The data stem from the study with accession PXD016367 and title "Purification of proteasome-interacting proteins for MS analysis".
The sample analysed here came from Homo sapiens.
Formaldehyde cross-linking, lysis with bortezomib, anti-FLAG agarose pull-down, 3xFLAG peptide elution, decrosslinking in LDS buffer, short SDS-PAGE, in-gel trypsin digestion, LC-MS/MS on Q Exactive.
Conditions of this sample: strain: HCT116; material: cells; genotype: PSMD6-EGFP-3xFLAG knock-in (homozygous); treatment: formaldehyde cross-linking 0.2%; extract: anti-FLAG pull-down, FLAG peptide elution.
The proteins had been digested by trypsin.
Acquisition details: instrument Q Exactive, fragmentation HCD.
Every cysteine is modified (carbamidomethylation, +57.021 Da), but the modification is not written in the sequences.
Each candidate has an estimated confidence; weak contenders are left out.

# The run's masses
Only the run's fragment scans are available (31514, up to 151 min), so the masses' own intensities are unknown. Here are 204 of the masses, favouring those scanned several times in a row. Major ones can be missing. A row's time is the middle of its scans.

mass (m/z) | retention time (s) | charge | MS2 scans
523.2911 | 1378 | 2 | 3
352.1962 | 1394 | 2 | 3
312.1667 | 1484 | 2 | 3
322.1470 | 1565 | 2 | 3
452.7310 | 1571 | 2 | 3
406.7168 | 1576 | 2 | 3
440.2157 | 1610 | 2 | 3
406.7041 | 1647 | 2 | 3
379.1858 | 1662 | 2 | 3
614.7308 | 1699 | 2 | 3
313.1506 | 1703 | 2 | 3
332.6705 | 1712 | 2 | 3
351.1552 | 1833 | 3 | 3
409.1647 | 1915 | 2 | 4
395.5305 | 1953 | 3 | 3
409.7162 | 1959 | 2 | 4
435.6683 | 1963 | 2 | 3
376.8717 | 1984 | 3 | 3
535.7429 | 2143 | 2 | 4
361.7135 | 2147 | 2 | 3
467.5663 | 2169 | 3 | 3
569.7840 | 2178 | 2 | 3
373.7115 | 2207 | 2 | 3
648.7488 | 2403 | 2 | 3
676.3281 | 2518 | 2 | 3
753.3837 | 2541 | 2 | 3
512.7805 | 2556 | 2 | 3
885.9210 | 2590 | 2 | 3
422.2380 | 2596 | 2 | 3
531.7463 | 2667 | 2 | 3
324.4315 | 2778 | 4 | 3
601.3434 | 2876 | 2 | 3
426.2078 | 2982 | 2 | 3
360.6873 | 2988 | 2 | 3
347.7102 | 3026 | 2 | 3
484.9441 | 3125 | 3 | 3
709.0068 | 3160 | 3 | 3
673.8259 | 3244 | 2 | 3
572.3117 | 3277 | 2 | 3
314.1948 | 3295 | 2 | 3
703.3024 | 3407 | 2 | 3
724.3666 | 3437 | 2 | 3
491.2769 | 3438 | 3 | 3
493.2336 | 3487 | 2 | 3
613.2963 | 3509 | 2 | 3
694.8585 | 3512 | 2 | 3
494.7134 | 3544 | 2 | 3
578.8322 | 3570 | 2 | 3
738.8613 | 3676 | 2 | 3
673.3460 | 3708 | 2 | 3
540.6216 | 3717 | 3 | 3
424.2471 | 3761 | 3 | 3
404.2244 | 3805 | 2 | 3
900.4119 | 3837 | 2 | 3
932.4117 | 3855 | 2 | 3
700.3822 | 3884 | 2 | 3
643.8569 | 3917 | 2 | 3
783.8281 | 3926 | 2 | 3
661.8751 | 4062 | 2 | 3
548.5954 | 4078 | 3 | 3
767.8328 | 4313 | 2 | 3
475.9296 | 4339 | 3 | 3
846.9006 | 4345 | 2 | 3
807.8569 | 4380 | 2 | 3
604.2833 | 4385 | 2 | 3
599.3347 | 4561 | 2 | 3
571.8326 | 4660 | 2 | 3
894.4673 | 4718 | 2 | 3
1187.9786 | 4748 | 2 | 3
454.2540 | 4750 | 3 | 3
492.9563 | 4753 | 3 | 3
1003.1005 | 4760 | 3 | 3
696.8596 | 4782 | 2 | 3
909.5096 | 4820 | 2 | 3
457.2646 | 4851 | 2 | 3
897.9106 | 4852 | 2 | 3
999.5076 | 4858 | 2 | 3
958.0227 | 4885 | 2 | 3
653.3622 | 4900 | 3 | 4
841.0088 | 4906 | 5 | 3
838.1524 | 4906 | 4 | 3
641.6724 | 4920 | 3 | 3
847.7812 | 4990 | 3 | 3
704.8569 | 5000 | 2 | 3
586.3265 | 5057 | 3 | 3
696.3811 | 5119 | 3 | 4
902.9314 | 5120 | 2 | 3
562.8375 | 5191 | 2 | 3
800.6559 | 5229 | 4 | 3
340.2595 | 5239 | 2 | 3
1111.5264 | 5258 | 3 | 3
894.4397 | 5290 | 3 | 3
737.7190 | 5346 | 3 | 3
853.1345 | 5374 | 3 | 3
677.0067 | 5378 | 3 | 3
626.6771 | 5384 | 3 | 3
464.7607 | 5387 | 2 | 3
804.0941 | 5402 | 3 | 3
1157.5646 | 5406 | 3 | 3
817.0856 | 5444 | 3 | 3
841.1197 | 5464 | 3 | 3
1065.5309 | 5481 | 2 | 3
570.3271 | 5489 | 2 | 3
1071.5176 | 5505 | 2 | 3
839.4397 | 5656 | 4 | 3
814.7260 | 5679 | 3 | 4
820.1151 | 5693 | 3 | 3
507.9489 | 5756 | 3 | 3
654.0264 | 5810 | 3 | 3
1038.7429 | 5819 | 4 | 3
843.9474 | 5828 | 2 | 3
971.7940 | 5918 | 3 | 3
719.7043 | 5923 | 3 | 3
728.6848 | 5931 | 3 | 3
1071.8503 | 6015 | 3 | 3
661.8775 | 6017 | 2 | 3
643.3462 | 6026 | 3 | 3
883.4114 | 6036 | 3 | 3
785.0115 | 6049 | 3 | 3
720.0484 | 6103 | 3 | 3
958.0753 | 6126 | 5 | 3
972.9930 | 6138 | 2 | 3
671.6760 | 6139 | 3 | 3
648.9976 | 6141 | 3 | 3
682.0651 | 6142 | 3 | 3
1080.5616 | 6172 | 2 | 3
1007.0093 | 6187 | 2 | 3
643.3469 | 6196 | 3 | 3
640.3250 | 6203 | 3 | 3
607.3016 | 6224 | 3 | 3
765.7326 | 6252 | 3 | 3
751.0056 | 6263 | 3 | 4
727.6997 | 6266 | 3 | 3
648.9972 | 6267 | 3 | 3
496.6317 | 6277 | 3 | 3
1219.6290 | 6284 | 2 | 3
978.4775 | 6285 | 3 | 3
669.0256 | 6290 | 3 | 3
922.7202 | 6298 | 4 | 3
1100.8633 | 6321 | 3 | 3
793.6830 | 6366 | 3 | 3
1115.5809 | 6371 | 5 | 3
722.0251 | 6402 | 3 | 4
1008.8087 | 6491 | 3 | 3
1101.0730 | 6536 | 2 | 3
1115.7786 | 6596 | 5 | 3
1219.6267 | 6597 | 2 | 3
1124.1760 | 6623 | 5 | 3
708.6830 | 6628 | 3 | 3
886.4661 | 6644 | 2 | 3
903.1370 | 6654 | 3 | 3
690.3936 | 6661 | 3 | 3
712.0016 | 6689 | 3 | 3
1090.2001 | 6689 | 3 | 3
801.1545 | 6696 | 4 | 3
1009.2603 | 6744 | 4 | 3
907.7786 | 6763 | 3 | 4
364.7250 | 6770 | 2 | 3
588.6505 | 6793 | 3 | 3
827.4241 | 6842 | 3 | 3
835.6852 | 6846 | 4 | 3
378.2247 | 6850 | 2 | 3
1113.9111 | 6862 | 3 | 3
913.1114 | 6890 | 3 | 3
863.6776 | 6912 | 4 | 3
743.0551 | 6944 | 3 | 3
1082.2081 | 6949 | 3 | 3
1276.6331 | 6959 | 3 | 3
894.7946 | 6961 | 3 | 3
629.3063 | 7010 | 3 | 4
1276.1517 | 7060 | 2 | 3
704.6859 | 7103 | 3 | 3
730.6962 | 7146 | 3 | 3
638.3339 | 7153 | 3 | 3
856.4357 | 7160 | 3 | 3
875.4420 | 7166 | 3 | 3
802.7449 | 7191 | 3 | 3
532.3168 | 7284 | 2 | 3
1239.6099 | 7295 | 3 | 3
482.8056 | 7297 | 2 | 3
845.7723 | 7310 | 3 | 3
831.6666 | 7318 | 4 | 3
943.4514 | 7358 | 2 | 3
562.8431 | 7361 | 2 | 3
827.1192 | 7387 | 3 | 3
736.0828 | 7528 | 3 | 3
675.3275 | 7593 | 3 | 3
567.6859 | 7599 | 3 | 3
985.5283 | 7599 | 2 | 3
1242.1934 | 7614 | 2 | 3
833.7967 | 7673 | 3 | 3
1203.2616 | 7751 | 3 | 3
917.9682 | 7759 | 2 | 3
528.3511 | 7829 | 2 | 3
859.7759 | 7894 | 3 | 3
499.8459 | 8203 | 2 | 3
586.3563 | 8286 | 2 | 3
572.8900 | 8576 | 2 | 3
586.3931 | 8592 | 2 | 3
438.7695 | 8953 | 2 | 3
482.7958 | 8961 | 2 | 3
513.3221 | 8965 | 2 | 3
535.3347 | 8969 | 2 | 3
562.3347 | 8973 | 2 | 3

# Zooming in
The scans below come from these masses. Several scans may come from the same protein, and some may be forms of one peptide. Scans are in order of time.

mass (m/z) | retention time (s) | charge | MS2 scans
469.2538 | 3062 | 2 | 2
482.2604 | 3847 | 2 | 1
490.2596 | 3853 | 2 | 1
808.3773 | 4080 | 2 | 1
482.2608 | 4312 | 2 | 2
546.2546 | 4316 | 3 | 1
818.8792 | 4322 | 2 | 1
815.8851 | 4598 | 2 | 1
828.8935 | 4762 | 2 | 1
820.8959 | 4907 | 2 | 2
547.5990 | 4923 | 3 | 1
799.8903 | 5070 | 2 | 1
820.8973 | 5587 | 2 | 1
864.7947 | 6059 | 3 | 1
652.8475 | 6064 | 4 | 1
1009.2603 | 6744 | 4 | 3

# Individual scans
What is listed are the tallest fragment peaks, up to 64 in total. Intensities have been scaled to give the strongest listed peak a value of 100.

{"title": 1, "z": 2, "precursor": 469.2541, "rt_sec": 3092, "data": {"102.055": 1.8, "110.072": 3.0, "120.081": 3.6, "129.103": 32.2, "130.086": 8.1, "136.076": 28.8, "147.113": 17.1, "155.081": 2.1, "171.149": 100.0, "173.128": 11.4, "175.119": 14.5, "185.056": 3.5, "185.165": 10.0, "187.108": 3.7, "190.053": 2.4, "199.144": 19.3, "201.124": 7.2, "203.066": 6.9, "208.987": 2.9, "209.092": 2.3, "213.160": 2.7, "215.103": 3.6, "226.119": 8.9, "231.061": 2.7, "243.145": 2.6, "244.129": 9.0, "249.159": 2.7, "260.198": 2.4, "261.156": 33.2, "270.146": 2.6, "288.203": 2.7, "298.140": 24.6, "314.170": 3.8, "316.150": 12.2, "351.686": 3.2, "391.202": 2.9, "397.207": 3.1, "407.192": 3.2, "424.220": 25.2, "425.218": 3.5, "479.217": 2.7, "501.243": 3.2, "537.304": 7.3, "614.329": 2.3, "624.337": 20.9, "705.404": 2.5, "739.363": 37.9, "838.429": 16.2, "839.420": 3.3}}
ID: VVDSLYNK [99%]
Source protein: 26S proteasome non-ATPase regulatory subunit 11 (PSMD11, O00231)
Interpreted peaks: y1-H2O = 129.103 | y1-NH3 = 130.086 | Y immonium = 136.076 | y1 = 147.113 | a2 = 171.149 | SL-CO internal = 173.128 | DS-H2O internal = 185.056 | VD-CO internal = 187.108 | b2 = 199.144 | SL internal = 201.124 | DS internal = 203.066 | VD internal = 215.103 | y2-H2O = 243.145 | y2-NH3 = 244.129 | y2 = 261.156 | DSL-H2O internal = 298.140 | b3 = 314.170 | DSL internal = 316.150 | y3-NH3 = 407.192 | y3 = 424.220 | DSLY internal = 479.217 | y4 = 537.304 | y5 = 624.337 | y6 = 739.363 | y7 = 838.429

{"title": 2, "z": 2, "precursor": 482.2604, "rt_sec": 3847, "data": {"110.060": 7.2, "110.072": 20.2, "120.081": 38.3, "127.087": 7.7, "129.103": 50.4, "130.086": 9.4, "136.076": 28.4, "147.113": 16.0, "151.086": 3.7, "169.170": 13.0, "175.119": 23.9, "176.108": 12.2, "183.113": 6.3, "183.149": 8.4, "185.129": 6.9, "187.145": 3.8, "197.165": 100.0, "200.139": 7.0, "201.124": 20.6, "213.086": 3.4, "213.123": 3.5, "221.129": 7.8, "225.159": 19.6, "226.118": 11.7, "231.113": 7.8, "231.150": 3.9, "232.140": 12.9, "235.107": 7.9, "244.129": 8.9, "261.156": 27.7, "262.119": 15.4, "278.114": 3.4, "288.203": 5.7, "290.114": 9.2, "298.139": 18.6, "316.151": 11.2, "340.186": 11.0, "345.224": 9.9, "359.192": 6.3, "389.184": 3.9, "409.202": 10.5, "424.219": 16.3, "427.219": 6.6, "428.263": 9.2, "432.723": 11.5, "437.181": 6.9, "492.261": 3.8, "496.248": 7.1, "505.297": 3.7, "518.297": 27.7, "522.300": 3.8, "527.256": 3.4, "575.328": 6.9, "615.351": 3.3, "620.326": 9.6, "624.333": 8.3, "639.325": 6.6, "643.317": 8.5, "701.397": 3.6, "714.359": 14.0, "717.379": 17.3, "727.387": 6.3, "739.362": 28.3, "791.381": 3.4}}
Against scan 1, the neutral mass is about 26.01 Da heavier. The peaks in common include that scan's y1, y2, y3, y5 and y6. Moved by the same mass: that scan's b2 to 225.159, b3 to 340.186.
ID: (+26)-VVDSLYNK [85%]
Source protein: 26S proteasome non-ATPase regulatory subunit 11 (PSMD11, O00231)
Interpreted peaks: y1-H2O = 129.103 | y1-NH3 = 130.086 | Y immonium = 136.076 | y1 = 147.113 | a2 = 197.165 | b2 = 225.159 | y2-NH3 = 244.129 | y2 = 261.156 | DSL-H2O internal = 298.139 | DSL internal = 316.151 | b3 = 340.186 | y3 = 424.219 | b4 = 427.219 | y5 = 624.333 | y6 = 739.362

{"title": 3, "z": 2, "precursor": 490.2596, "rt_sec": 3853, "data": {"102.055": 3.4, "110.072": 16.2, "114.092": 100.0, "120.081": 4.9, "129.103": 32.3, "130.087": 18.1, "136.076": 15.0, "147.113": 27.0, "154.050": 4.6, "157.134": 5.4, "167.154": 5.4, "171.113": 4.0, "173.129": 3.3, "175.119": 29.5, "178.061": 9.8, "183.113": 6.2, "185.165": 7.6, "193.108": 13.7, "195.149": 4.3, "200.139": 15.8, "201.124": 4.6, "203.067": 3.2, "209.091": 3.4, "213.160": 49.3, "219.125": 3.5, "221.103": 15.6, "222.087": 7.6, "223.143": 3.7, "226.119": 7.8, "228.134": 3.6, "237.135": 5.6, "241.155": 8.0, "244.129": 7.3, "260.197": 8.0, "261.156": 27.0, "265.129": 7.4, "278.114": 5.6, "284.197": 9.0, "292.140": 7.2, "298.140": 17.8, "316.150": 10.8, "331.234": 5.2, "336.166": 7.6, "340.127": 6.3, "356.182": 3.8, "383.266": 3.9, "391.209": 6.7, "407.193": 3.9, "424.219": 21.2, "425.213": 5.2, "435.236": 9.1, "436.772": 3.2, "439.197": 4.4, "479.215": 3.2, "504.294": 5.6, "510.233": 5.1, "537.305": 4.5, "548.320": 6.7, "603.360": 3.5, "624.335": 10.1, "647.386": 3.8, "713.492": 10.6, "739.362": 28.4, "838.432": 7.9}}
Against scan 1, the neutral mass is about 42.01 Da heavier. The peaks in common include that scan's y1, y2, y3, y4, y5, y6 and y7. Shifted by that mass: scan 1's b2 to 241.155, b3 to 356.182.
ID: (ac)-VVDSLYNK [85%]
Source protein: 26S proteasome non-ATPase regulatory subunit 11 (PSMD11, O00231)
Interpreted peaks: a1 = 114.092 | y1-H2O = 129.103 | y1-NH3 = 130.087 | Y immonium = 136.076 | y1 = 147.113 | SL-CO internal = 173.129 | SL-H2O internal = 183.113 | SL internal = 201.124 | DS internal = 203.067 | a2 = 213.160 | b2-H2O = 223.143 | b2 = 241.155 | y2-NH3 = 244.129 | y2 = 261.156 | YN internal = 278.114 | DSL-H2O internal = 298.140 | DSL internal = 316.150 | b3 = 356.182 | y3-NH3 = 407.193 | y3 = 424.219 | DSLY internal = 479.215 | y4 = 537.305 | y5 = 624.335 | y6 = 739.362 | y7 = 838.432

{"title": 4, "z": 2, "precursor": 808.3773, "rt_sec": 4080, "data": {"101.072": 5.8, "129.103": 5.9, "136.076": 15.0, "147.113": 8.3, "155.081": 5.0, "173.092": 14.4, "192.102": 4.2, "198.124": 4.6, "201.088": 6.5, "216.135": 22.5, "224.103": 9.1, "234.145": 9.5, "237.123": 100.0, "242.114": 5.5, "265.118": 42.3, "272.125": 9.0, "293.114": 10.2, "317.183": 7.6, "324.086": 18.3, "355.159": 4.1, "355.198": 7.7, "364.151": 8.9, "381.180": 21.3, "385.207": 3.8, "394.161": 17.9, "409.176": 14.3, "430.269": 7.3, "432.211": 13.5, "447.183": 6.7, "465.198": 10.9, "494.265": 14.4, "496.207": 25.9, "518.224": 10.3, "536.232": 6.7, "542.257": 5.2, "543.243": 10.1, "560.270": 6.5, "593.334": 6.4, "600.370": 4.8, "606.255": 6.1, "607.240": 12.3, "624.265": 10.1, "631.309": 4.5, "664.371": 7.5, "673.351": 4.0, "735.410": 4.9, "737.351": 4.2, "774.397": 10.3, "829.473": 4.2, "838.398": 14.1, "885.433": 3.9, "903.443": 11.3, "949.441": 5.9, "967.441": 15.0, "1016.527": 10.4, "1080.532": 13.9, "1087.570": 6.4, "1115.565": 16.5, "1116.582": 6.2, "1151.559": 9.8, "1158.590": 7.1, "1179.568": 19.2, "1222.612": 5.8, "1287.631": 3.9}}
ID: TYEAALETIQN(deam)M(ox)SK [99%]
Source protein: 26S proteasome non-ATPase regulatory subunit 11 (PSMD11, O00231)
Interpreted peaks: Q immonium = 101.072 | y1-H2O = 129.103 | Y immonium = 136.076 | y1 = 147.113 | EA-CO internal = 173.092 | EA internal = 201.088 | y2-H2O = 216.135 | y2 = 234.145 | a2 = 237.123 | b2 = 265.118 | EAA internal = 272.125 | YE internal = 293.114 | y3-CH4SO = 317.183 | y3-NH3 = 364.151 | y3 = 381.180 | EAAL internal = 385.207 | b3 = 394.161 | y4-CH4SO = 432.211 | b4-H2O = 447.183 | b4 = 465.198 | y4 = 496.207 | b5-H2O = 518.224 | b5 = 536.232 | y5-CH4SO = 560.270 | y5-H2O = 606.255 | y5-NH3 = 607.240 | y5 = 624.265 | b6-H2O = 631.309 | y6-CH4SO = 673.351 | y6 = 737.351 | y7-CH4SO = 774.397 | y7 = 838.398 | y8-CH4SO = 903.443 | y8 = 967.441 | y9-CH4SO = 1016.527 | y9 = 1080.532 | y10-CH4SO = 1087.570 | y10 = 1151.559

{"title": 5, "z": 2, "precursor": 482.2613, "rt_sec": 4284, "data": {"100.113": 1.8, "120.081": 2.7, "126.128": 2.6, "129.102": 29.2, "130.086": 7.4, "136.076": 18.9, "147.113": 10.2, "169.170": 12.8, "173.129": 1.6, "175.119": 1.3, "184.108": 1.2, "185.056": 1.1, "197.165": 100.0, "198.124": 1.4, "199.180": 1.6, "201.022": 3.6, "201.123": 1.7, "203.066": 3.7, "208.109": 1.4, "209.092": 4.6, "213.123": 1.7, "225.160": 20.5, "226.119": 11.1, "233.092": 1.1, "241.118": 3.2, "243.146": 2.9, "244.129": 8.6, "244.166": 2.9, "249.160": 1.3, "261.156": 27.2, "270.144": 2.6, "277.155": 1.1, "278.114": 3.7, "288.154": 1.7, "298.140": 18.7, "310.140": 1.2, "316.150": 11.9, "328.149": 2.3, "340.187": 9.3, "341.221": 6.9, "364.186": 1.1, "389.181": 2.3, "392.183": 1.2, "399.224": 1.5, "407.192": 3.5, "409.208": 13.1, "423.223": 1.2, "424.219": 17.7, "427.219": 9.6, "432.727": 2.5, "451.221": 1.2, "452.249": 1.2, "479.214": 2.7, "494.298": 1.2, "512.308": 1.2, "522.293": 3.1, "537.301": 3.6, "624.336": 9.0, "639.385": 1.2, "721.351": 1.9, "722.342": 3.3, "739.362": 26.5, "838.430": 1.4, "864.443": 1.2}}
Same precursor as scan 2, but 7 min later. The peaks in common include scan 2's b2, b3, b4, y1, y2, y3, y5 and y6.
ID: (+26)-VVDSLYNK [80%]
Source protein: 26S proteasome non-ATPase regulatory subunit 11 (PSMD11, O00231), if the peptide is right
Interpreted peaks: y1-H2O = 129.102 | y1-NH3 = 130.086 | Y immonium = 136.076 | y1 = 147.113 | SL-CO internal = 173.129 | DS-H2O internal = 185.056 | a2 = 197.165 | SL internal = 201.123 | DS internal = 203.066 | b2 = 225.160 | y2-H2O = 243.146 | y2-NH3 = 244.129 | LY-CO internal = 249.160 | y2 = 261.156 | LY internal = 277.155 | YN internal = 278.114 | DSL-H2O internal = 298.140 | DSL internal = 316.150 | b3 = 340.187 | SLY internal = 364.186 | a4 = 399.224 | y3-NH3 = 407.192 | b4-H2O = 409.208 | y3 = 424.219 | b4 = 427.219 | DSLY internal = 479.214 | b5-H2O = 522.293 | y4 = 537.301 | y5 = 624.336 | y6-H2O = 721.351 | y6-NH3 = 722.342 | y6 = 739.362 | y7 = 838.430

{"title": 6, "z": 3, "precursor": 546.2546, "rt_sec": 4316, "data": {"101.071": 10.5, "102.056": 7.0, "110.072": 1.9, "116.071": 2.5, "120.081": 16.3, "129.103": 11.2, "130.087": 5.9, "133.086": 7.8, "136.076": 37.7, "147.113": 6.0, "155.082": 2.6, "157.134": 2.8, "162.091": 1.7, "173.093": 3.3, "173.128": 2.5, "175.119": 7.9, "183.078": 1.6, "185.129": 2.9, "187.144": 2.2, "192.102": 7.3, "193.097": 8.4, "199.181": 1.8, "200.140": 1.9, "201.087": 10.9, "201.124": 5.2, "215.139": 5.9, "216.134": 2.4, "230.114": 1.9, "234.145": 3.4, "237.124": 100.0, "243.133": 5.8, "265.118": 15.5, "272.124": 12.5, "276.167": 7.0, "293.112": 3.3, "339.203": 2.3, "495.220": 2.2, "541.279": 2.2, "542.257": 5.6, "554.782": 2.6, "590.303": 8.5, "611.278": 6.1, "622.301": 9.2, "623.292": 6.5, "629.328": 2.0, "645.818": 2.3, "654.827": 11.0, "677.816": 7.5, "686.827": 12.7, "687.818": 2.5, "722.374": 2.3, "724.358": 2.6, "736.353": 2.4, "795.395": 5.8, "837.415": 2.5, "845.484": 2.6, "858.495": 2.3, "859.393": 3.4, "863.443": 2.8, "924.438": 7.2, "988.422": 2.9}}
Compared with scan 4, the neutral mass is about 21.00 Da heavier. Recurring here: that scan's b2, y1 and y2. Shifted by that mass: scan 4's y8 to 988.422.
ID: TYEAALETIQNM(ox)SK and a sodium ion in place of a proton (+21.982 Da), position not fixed by the fragments [90%]
Source protein: 26S proteasome non-ATPase regulatory subunit 11 (PSMD11, O00231)
Interpreted peaks: Q immonium = 101.071 | E immonium = 102.056 | y1-H2O = 129.103 | y1-NH3 = 130.087 | Y immonium = 136.076 | y1 = 147.113 | AL-CO internal = 157.134 | EA-CO internal = 173.093 | EA-H2O internal = 183.078 | AL internal = 185.129 | TI-CO internal = 187.144 | EA internal = 201.087 | TI internal = 215.139 | y2-H2O = 216.134 | y2 = 234.145 | a2 = 237.124 | b2 = 265.118 | EAA internal = 272.124 | YE internal = 293.112 | y4 = 495.220 | y9-H2O++ = 542.257 | y11-CH4SO++ = 590.303 | y11++ = 622.301 | y5 = 623.292 | y12-CH4SO++ = 654.827 | y12-H2O++ = 677.816 | y12++ = 686.827 | y6 = 736.353 | y7 = 837.415 | y8-CH4SO = 924.438 | y8 = 988.422

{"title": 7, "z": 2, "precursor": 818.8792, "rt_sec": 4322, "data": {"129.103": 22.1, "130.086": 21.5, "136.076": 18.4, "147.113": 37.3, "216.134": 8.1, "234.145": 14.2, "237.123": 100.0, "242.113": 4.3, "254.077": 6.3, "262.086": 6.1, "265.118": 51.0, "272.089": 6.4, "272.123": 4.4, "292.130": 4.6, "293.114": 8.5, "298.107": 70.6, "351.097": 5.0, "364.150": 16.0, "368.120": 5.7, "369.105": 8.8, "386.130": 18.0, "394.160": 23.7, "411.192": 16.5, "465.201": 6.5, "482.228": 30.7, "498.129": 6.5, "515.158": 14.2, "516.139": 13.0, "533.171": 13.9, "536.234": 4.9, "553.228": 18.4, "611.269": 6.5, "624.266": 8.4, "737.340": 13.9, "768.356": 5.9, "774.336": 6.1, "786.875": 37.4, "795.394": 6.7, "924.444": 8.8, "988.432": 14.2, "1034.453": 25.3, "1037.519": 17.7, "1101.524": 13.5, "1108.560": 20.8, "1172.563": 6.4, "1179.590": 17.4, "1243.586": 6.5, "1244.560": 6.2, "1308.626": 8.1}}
The same neutral mass as scan 6, at another charge and at about the same time. The peaks in common include that scan's b2, y1, y2 and y8.
ID: TYEAALETIQNM(ox)SK + a sodium ion in place of a proton (+21.982 Da) (site open) [90%]
Source protein: 26S proteasome non-ATPase regulatory subunit 11 (PSMD11, O00231)
Interpreted peaks: y1-H2O = 129.103 | y1-NH3 = 130.086 | Y immonium = 136.076 | y1 = 147.113 | y2-H2O = 216.134 | y2 = 234.145 | a2 = 237.123 | NM(ox) internal = 262.086 | b2 = 265.118 | EAA internal = 272.123 | YE internal = 293.114 | y3-NH3 = 364.150 | b3 = 394.160 | b4 = 465.201 | b5 = 536.234 | y13++ = 768.356 | precursor-CH4SO++ = 786.875 | y8-CH4SO = 924.444 | y8 = 988.432 | y9-CH4SO = 1037.519 | y9 = 1101.524 | y10-CH4SO = 1108.560 | y10 = 1172.563 | y11 = 1243.586

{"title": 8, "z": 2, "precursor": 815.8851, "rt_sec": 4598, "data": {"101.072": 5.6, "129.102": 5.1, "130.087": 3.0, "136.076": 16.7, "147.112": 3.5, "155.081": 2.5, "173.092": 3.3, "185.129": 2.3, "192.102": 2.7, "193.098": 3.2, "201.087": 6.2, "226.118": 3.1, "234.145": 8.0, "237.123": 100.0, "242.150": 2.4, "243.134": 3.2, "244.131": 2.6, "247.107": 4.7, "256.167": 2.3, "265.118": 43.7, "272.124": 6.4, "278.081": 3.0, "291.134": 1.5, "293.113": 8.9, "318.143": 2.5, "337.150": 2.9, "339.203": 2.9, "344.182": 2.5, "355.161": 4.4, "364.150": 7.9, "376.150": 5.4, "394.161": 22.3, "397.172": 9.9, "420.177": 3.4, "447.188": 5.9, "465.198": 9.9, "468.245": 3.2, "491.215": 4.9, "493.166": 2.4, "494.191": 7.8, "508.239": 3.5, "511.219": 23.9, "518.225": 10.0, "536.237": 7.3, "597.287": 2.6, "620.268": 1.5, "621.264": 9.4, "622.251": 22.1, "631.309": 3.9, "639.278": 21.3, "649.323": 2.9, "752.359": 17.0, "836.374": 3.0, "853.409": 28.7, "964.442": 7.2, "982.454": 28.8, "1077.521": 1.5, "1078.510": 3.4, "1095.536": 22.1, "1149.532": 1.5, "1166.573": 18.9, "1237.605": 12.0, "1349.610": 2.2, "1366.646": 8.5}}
Against scan 6, the neutral mass is about 5.99 Da lighter. Recurring here: scan 6's b2, y1 and y2. Shifted by that mass: scan 6's y8 to 982.454.
ID: TYEAALETIQNM(diox)SK [90%]
Source protein: 26S proteasome non-ATPase regulatory subunit 11 (PSMD11, O00231)
Interpreted peaks: Q immonium = 101.072 | y1-H2O = 129.102 | y1-NH3 = 130.087 | Y immonium = 136.076 | y1 = 147.112 | EA-CO internal = 173.092 | AL internal = 185.129 | EA internal = 201.087 | y2 = 234.145 | a2 = 237.123 | IQ internal = 242.150 | LE internal = 243.134 | b2-H2O = 247.107 | AAL internal = 256.167 | b2 = 265.118 | EAA internal = 272.124 | NM(diox) internal = 278.081 | YE internal = 293.113 | LET internal = 344.182 | YEA internal = 364.150 | b3-H2O = 376.150 | b3 = 394.161 | y3 = 397.172 | b4-H2O = 447.188 | b4 = 465.198 | y4-NH3 = 494.191 | a5 = 508.239 | y4 = 511.219 | b5-H2O = 518.225 | b5 = 536.237 | y5-H2O = 621.264 | y5-NH3 = 622.251 | b6-H2O = 631.309 | y5 = 639.278 | b6 = 649.323 | y6 = 752.359 | y7-NH3 = 836.374 | y7 = 853.409 | y8-H2O = 964.442 | y8 = 982.454 | y9-H2O = 1077.521 | y9-NH3 = 1078.510 | y9 = 1095.536 | y10 = 1166.573 | y11 = 1237.605 | y12 = 1366.646

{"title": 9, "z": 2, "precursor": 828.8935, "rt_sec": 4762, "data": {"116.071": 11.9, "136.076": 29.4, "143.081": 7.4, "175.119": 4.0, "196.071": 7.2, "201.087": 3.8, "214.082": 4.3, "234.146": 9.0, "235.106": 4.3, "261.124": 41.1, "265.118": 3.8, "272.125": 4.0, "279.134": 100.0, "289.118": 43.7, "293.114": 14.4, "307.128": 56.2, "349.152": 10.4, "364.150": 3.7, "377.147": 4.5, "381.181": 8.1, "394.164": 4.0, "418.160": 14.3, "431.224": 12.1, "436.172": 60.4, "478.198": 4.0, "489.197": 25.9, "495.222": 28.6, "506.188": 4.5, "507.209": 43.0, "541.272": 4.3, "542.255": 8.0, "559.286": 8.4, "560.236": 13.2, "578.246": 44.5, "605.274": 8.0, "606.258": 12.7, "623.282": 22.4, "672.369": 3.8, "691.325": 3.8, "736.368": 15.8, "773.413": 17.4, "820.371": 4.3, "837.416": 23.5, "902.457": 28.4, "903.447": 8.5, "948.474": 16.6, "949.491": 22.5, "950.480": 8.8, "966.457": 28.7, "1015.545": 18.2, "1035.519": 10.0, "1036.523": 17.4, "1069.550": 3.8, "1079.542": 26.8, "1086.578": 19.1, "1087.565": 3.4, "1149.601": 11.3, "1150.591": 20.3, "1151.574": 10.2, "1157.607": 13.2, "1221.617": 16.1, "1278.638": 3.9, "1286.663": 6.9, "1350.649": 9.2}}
Against scan 6, the neutral mass is about 20.03 Da heavier. Recurring here: that scan's y2, y4, y5, y6 and y7.
ID: (ac)-TYEAALETIQNM(ox)SK [90%]
Source protein: 26S proteasome non-ATPase regulatory subunit 11 (PSMD11, O00231)
Interpreted peaks: a1 = 116.071 | Y immonium = 136.076 | AA internal = 143.081 | EA internal = 201.087 | y2 = 234.146 | YE-CO internal = 265.118 | EAA internal = 272.125 | a2 = 279.134 | b2-H2O = 289.118 | YE internal = 293.114 | b2 = 307.128 | y3-NH3 = 364.150 | y3 = 381.181 | b3-H2O = 418.160 | y4-CH4SO = 431.224 | b3 = 436.172 | y4-NH3 = 478.198 | b4-H2O = 489.197 | y4 = 495.222 | b4 = 507.209 | y5-CH4SO = 559.286 | b5-H2O = 560.236 | b5 = 578.246 | y5-H2O = 605.274 | y5-NH3 = 606.258 | y5 = 623.282 | y6-CH4SO = 672.369 | b6 = 691.325 | y6 = 736.368 | y7-CH4SO = 773.413 | b7 = 820.371 | y7 = 837.416 | y8-CH4SO = 902.457 | y8 = 966.457 | y9-CH4SO = 1015.545 | y9 = 1079.542 | y10-CH4SO = 1086.578 | y10 = 1150.591 | y11 = 1221.617 | y12-CH4SO = 1286.663 | y12 = 1350.649

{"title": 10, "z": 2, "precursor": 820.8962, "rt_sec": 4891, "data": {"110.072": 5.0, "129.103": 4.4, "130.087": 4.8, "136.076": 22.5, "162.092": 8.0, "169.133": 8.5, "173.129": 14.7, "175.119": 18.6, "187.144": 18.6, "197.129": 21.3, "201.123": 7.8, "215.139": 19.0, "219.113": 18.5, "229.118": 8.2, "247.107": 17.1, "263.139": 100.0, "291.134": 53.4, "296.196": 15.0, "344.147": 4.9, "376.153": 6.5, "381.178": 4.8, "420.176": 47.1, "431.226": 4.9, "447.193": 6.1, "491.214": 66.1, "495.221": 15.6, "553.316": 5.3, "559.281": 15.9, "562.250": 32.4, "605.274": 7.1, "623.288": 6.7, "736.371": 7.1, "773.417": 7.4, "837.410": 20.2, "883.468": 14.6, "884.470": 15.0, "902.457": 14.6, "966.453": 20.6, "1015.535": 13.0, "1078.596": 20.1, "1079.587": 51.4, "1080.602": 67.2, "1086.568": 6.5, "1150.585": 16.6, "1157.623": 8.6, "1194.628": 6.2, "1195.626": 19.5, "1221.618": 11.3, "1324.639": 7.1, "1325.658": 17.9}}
Against scan 6, the neutral mass is about 4.04 Da heavier. Shared peaks include that scan's y4, y5 and y7.
ID: (+26)-TYEAALETIQNM(ox)SK [90%]
Source protein: 26S proteasome non-ATPase regulatory subunit 11 (PSMD11, O00231)
Interpreted peaks: y1-H2O = 129.103 | y1-NH3 = 130.087 | Y immonium = 136.076 | TI-CO internal = 187.144 | TI-H2O internal = 197.129 | TI internal = 215.139 | a2 = 263.139 | b2 = 291.134 | y3 = 381.178 | b3 = 420.176 | y4-CH4SO = 431.226 | b4 = 491.214 | y4 = 495.221 | y5-CH4SO = 559.281 | b5 = 562.250 | y5-H2O = 605.274 | y5 = 623.288 | y6 = 736.371 | y7-CH4SO = 773.417 | y7 = 837.410 | y8-CH4SO = 902.457 | y8 = 966.453 | y10 = 1150.585 | y11-CH4SO = 1157.623 | y11 = 1221.618

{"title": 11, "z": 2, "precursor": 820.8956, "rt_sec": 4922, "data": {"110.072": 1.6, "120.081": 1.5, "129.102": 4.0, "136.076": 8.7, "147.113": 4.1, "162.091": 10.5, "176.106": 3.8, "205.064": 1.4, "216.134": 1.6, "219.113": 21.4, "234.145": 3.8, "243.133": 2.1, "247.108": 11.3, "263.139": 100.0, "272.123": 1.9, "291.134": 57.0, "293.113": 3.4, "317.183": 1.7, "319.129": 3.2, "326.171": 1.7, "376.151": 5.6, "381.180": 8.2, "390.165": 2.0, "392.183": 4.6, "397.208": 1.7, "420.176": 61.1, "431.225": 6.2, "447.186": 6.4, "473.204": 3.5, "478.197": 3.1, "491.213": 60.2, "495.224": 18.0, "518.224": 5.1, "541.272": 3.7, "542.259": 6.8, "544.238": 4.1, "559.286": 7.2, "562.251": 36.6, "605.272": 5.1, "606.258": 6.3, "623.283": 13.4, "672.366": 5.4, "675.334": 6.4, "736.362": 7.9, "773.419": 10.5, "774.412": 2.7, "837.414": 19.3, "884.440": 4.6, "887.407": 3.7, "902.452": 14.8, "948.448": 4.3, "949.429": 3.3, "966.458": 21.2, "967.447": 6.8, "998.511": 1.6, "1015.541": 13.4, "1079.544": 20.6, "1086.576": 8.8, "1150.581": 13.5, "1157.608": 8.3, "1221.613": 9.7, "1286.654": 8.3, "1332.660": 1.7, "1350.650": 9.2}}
The same precursor as scan 10. Recurring here: that scan's y3, y4, y5, y6, y7, y8, y10 and y11.
ID: (+26)-TYEAALETIQNM(ox)SK [85%]
Source protein: 26S proteasome non-ATPase regulatory subunit 11 (PSMD11, O00231)
Interpreted peaks: y1-H2O = 129.102 | Y immonium = 136.076 | y1 = 147.113 | y2-H2O = 216.134 | y2 = 234.145 | LE internal = 243.133 | a2 = 263.139 | EAA internal = 272.123 | b2 = 291.134 | YE internal = 293.113 | y3-CH4SO = 317.183 | y3 = 381.180 | a3 = 392.183 | b3 = 420.176 | y4-CH4SO = 431.225 | b4-H2O = 473.204 | y4-NH3 = 478.197 | b4 = 491.213 | y4 = 495.224 | b5-H2O = 544.238 | y5-CH4SO = 559.286 | b5 = 562.251 | y5-H2O = 605.272 | y5-NH3 = 606.258 | y5 = 623.283 | y6-CH4SO = 672.366 | b6 = 675.334 | y6 = 736.362 | y7-CH4SO = 773.419 | y7 = 837.414 | b8-H2O = 887.407 | y8-CH4SO = 902.452 | y8-H2O = 948.448 | y8-NH3 = 949.429 | y8 = 966.458 | y9-CH4SO = 1015.541 | y9 = 1079.544 | y10-CH4SO = 1086.576 | y10 = 1150.581 | y11-CH4SO = 1157.608 | y11 = 1221.613 | y12-CH4SO = 1286.654 | y12 = 1350.650

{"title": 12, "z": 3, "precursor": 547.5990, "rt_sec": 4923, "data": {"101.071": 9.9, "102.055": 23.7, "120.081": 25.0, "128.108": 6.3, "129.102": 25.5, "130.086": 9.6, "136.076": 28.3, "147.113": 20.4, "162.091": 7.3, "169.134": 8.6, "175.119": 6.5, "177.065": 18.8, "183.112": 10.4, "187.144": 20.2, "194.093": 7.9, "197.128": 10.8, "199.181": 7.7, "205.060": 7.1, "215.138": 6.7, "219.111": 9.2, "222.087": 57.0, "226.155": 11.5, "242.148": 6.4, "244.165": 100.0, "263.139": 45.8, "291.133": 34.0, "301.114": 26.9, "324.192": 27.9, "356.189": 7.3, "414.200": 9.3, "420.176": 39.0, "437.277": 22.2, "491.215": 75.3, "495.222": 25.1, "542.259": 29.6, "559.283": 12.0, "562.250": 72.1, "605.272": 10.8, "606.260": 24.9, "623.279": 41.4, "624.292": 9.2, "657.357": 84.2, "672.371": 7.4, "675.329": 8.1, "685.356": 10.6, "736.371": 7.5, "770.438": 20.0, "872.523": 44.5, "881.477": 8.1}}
Same neutral mass as scan 11, at another charge and at about the same time. The peaks in common include scan 11's b3, b4, b5, b6, y1, y4, y5 and y6.
ID: (+26)-TYEAALETIQNM(ox)SK [90%]
Source protein: 26S proteasome non-ATPase regulatory subunit 11 (PSMD11, O00231)
Interpreted peaks: Q immonium = 101.071 | E immonium = 102.055 | y1-H2O = 129.102 | y1-NH3 = 130.086 | Y immonium = 136.076 | y1 = 147.113 | a2 = 263.139 | b2 = 291.133 | IQN internal = 356.189 | b3 = 420.176 | b4 = 491.215 | y4 = 495.222 | y5-CH4SO = 559.283 | b5 = 562.250 | y5-H2O = 605.272 | y5-NH3 = 606.260 | y5 = 623.279 | y6-CH4SO = 672.371 | b6 = 675.329 | y6 = 736.371

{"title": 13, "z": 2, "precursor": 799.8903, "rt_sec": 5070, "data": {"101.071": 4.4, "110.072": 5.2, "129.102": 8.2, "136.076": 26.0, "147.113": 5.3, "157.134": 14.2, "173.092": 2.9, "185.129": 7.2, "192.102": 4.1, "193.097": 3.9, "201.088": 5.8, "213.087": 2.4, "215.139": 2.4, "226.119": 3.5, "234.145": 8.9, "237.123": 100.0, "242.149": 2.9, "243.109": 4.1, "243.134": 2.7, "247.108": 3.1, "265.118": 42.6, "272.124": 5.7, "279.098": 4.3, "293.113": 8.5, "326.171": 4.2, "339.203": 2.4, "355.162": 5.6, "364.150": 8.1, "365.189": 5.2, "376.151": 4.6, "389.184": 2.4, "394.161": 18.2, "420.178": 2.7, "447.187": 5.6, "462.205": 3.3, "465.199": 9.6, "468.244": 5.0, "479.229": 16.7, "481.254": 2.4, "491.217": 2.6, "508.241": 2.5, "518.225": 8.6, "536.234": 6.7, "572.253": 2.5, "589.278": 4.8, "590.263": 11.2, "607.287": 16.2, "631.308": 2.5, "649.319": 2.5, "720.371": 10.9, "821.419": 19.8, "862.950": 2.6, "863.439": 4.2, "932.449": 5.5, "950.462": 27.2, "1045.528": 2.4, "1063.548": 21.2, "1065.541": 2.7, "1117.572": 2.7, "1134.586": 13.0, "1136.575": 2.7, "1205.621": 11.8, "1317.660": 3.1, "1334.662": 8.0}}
Relative to scan 8, this peptide measures about 31.99 Da lighter. The peaks in common include that scan's b2, b3, b4, b5, b6, y1 and y2. Moved by the same mass: scan 8's y3 to 365.189, y4 to 479.229, y5 to 607.287, y6 to 720.371, y7 to 821.419.
ID: TYEAALETIQNMSK [99%]
Source protein: 26S proteasome non-ATPase regulatory subunit 11 (PSMD11, O00231)
Interpreted peaks: Q immonium = 101.071 | y1-H2O = 129.102 | Y immonium = 136.076 | y1 = 147.113 | AL-CO internal = 157.134 | EA-CO internal = 173.092 | AL internal = 185.129 | EA internal = 201.088 | TI internal = 215.139 | y2 = 234.145 | a2 = 237.123 | IQ internal = 242.149 | QN internal = 243.109 | LE internal = 243.134 | b2-H2O = 247.108 | b2 = 265.118 | EAA internal = 272.124 | YE internal = 293.113 | YEA internal = 364.150 | y3 = 365.189 | b3-H2O = 376.151 | b3 = 394.161 | b4-H2O = 447.187 | y4-NH3 = 462.205 | b4 = 465.199 | y4 = 479.229 | a5 = 508.241 | b5-H2O = 518.225 | b5 = 536.234 | y5-H2O = 589.278 | y5-NH3 = 590.263 | y5 = 607.287 | b6-H2O = 631.308 | b6 = 649.319 | y6 = 720.371 | y7 = 821.419 | y8-H2O = 932.449 | y8 = 950.462 | y9-H2O = 1045.528 | y9 = 1063.548 | y10 = 1134.586 | y11 = 1205.621 | y12 = 1334.662

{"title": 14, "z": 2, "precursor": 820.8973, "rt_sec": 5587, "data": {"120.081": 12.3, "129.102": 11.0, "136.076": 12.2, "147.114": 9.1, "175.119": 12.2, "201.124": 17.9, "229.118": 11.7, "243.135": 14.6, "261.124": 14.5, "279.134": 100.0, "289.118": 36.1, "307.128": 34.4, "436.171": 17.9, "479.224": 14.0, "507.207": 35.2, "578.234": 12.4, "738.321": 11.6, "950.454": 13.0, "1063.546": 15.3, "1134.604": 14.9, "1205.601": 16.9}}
Compared with scan 9, the neutral mass is about 15.99 Da lighter. The peaks in common include scan 9's b2, b3, b4 and b5. Moved by the same mass: scan 9's y4 to 479.224, y8 to 950.454, y9 to 1063.546, y10 to 1134.604, y11 to 1205.601.
ID: (ac)-TYEAALETIQNMSK [90%]
Source protein: 26S proteasome non-ATPase regulatory subunit 11 (PSMD11, O00231)
Interpreted peaks: y1-H2O = 129.102 | Y immonium = 136.076 | y1 = 147.114 | LE internal = 243.135 | a2 = 279.134 | b2-H2O = 289.118 | b2 = 307.128 | b3 = 436.171 | y4 = 479.224 | b4 = 507.207 | b5 = 578.234 | y8 = 950.454 | y9 = 1063.546 | y10 = 1134.604 | y11 = 1205.601

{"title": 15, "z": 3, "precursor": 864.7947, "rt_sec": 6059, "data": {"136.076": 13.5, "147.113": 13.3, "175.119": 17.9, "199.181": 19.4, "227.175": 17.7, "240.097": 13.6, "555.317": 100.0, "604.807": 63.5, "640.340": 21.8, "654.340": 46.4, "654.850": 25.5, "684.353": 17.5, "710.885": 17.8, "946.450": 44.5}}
ID: (+26)-KFHGILDQGEGVLIIFDEPPVDK [35%]
Source protein: 26S proteasome non-ATPase regulatory subunit 11 (PSMD11, O00231), if the peptide is right
Interpreted peaks: y1 = 147.113 | IL-CO internal = 199.181 | IL internal = 227.175 | y5 = 555.317 | b11++ = 604.807 | b12++ = 654.340 | y6 = 684.353 | b13++ = 710.885 | y8 = 946.450

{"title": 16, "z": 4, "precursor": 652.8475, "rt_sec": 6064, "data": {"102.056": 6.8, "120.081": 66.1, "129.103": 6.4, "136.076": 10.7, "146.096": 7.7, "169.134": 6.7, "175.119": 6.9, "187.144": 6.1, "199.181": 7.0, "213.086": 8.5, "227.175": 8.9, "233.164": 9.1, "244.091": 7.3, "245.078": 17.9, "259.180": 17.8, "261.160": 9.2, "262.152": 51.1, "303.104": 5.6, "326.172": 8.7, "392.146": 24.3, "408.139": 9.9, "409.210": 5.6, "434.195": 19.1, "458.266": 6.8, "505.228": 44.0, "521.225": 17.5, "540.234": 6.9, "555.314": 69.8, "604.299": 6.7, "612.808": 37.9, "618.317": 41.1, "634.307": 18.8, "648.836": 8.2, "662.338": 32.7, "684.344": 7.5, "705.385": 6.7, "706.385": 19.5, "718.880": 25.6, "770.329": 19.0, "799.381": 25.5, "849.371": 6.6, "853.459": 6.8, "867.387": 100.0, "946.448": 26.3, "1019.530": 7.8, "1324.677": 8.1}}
ID: unidentified

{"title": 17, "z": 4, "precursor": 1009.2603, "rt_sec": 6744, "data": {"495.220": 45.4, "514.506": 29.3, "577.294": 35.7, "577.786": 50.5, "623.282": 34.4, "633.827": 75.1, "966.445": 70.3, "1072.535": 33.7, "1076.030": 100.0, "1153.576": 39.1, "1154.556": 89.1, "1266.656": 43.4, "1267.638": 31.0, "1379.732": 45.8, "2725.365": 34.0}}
Against scan 9, this peptide measures about 2377.24 Da heavier. Recurring here: that scan's y4, y5 and y8.
ID: FHGILDQGEGVLIIFDEPPVDKTYEAALETIQNM(ox)SK [60%]
Source protein: 26S proteasome non-ATPase regulatory subunit 11 (PSMD11, O00231), if the peptide is right
Interpreted peaks: y4 = 495.220 | b11++ = 577.294 | y5 = 623.282 | b12++ = 633.827 | y8 = 966.445 | y19++ = 1076.030 | b11 = 1153.576 | b12 = 1266.656 | b34+++ = 1267.638 | b13 = 1379.732

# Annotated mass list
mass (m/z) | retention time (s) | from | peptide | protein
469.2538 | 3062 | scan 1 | VVDSLYNK | PSMD11
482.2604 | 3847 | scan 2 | (+26)-VVDSLYNK | PSMD11
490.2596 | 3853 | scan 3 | (ac)-VVDSLYNK | PSMD11
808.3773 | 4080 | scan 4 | TYEAALETIQN(deam)M(ox)SK | PSMD11
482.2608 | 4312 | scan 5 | (+26)-VVDSLYNK (uncertain) | PSMD11, if the peptide is right
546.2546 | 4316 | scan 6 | TYEAALETIQNM(ox)SK and a sodium ion in place of a proton (+21.982 Da), position not fixed by the fragments | PSMD11
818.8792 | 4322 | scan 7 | TYEAALETIQNM(ox)SK + a sodium ion in place of a proton (+21.982 Da) (site open) | PSMD11
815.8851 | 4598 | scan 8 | TYEAALETIQNM(diox)SK | PSMD11
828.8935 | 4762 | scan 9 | (ac)-TYEAALETIQNM(ox)SK | PSMD11
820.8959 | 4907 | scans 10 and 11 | (+26)-TYEAALETIQNM(ox)SK | PSMD11
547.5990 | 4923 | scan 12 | (+26)-TYEAALETIQNM(ox)SK | PSMD11
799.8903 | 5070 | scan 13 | TYEAALETIQNMSK | PSMD11
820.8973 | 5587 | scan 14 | (ac)-TYEAALETIQNMSK | PSMD11
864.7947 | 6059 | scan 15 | (+26)-KFHGILDQGEGVLIIFDEPPVDK (only a guess) | PSMD11, if the peptide is right
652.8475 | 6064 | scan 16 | unlabelled | -
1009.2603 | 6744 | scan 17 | FHGILDQGEGVLIIFDEPPVDKTYEAALETIQNM(ox)SK (uncertain) | PSMD11, if the peptide is right

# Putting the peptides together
- Scans 1, 2, 3, 4, 6, 7, 8, 9, 10, 11, 12, 13 and 14: 2 peptides of 26S proteasome non-ATPase regulatory subunit 11 (PSMD11, O00231). These scans cover residues 396-417 of its 422 residues. Scans 5, 15 and 17 may belong here too.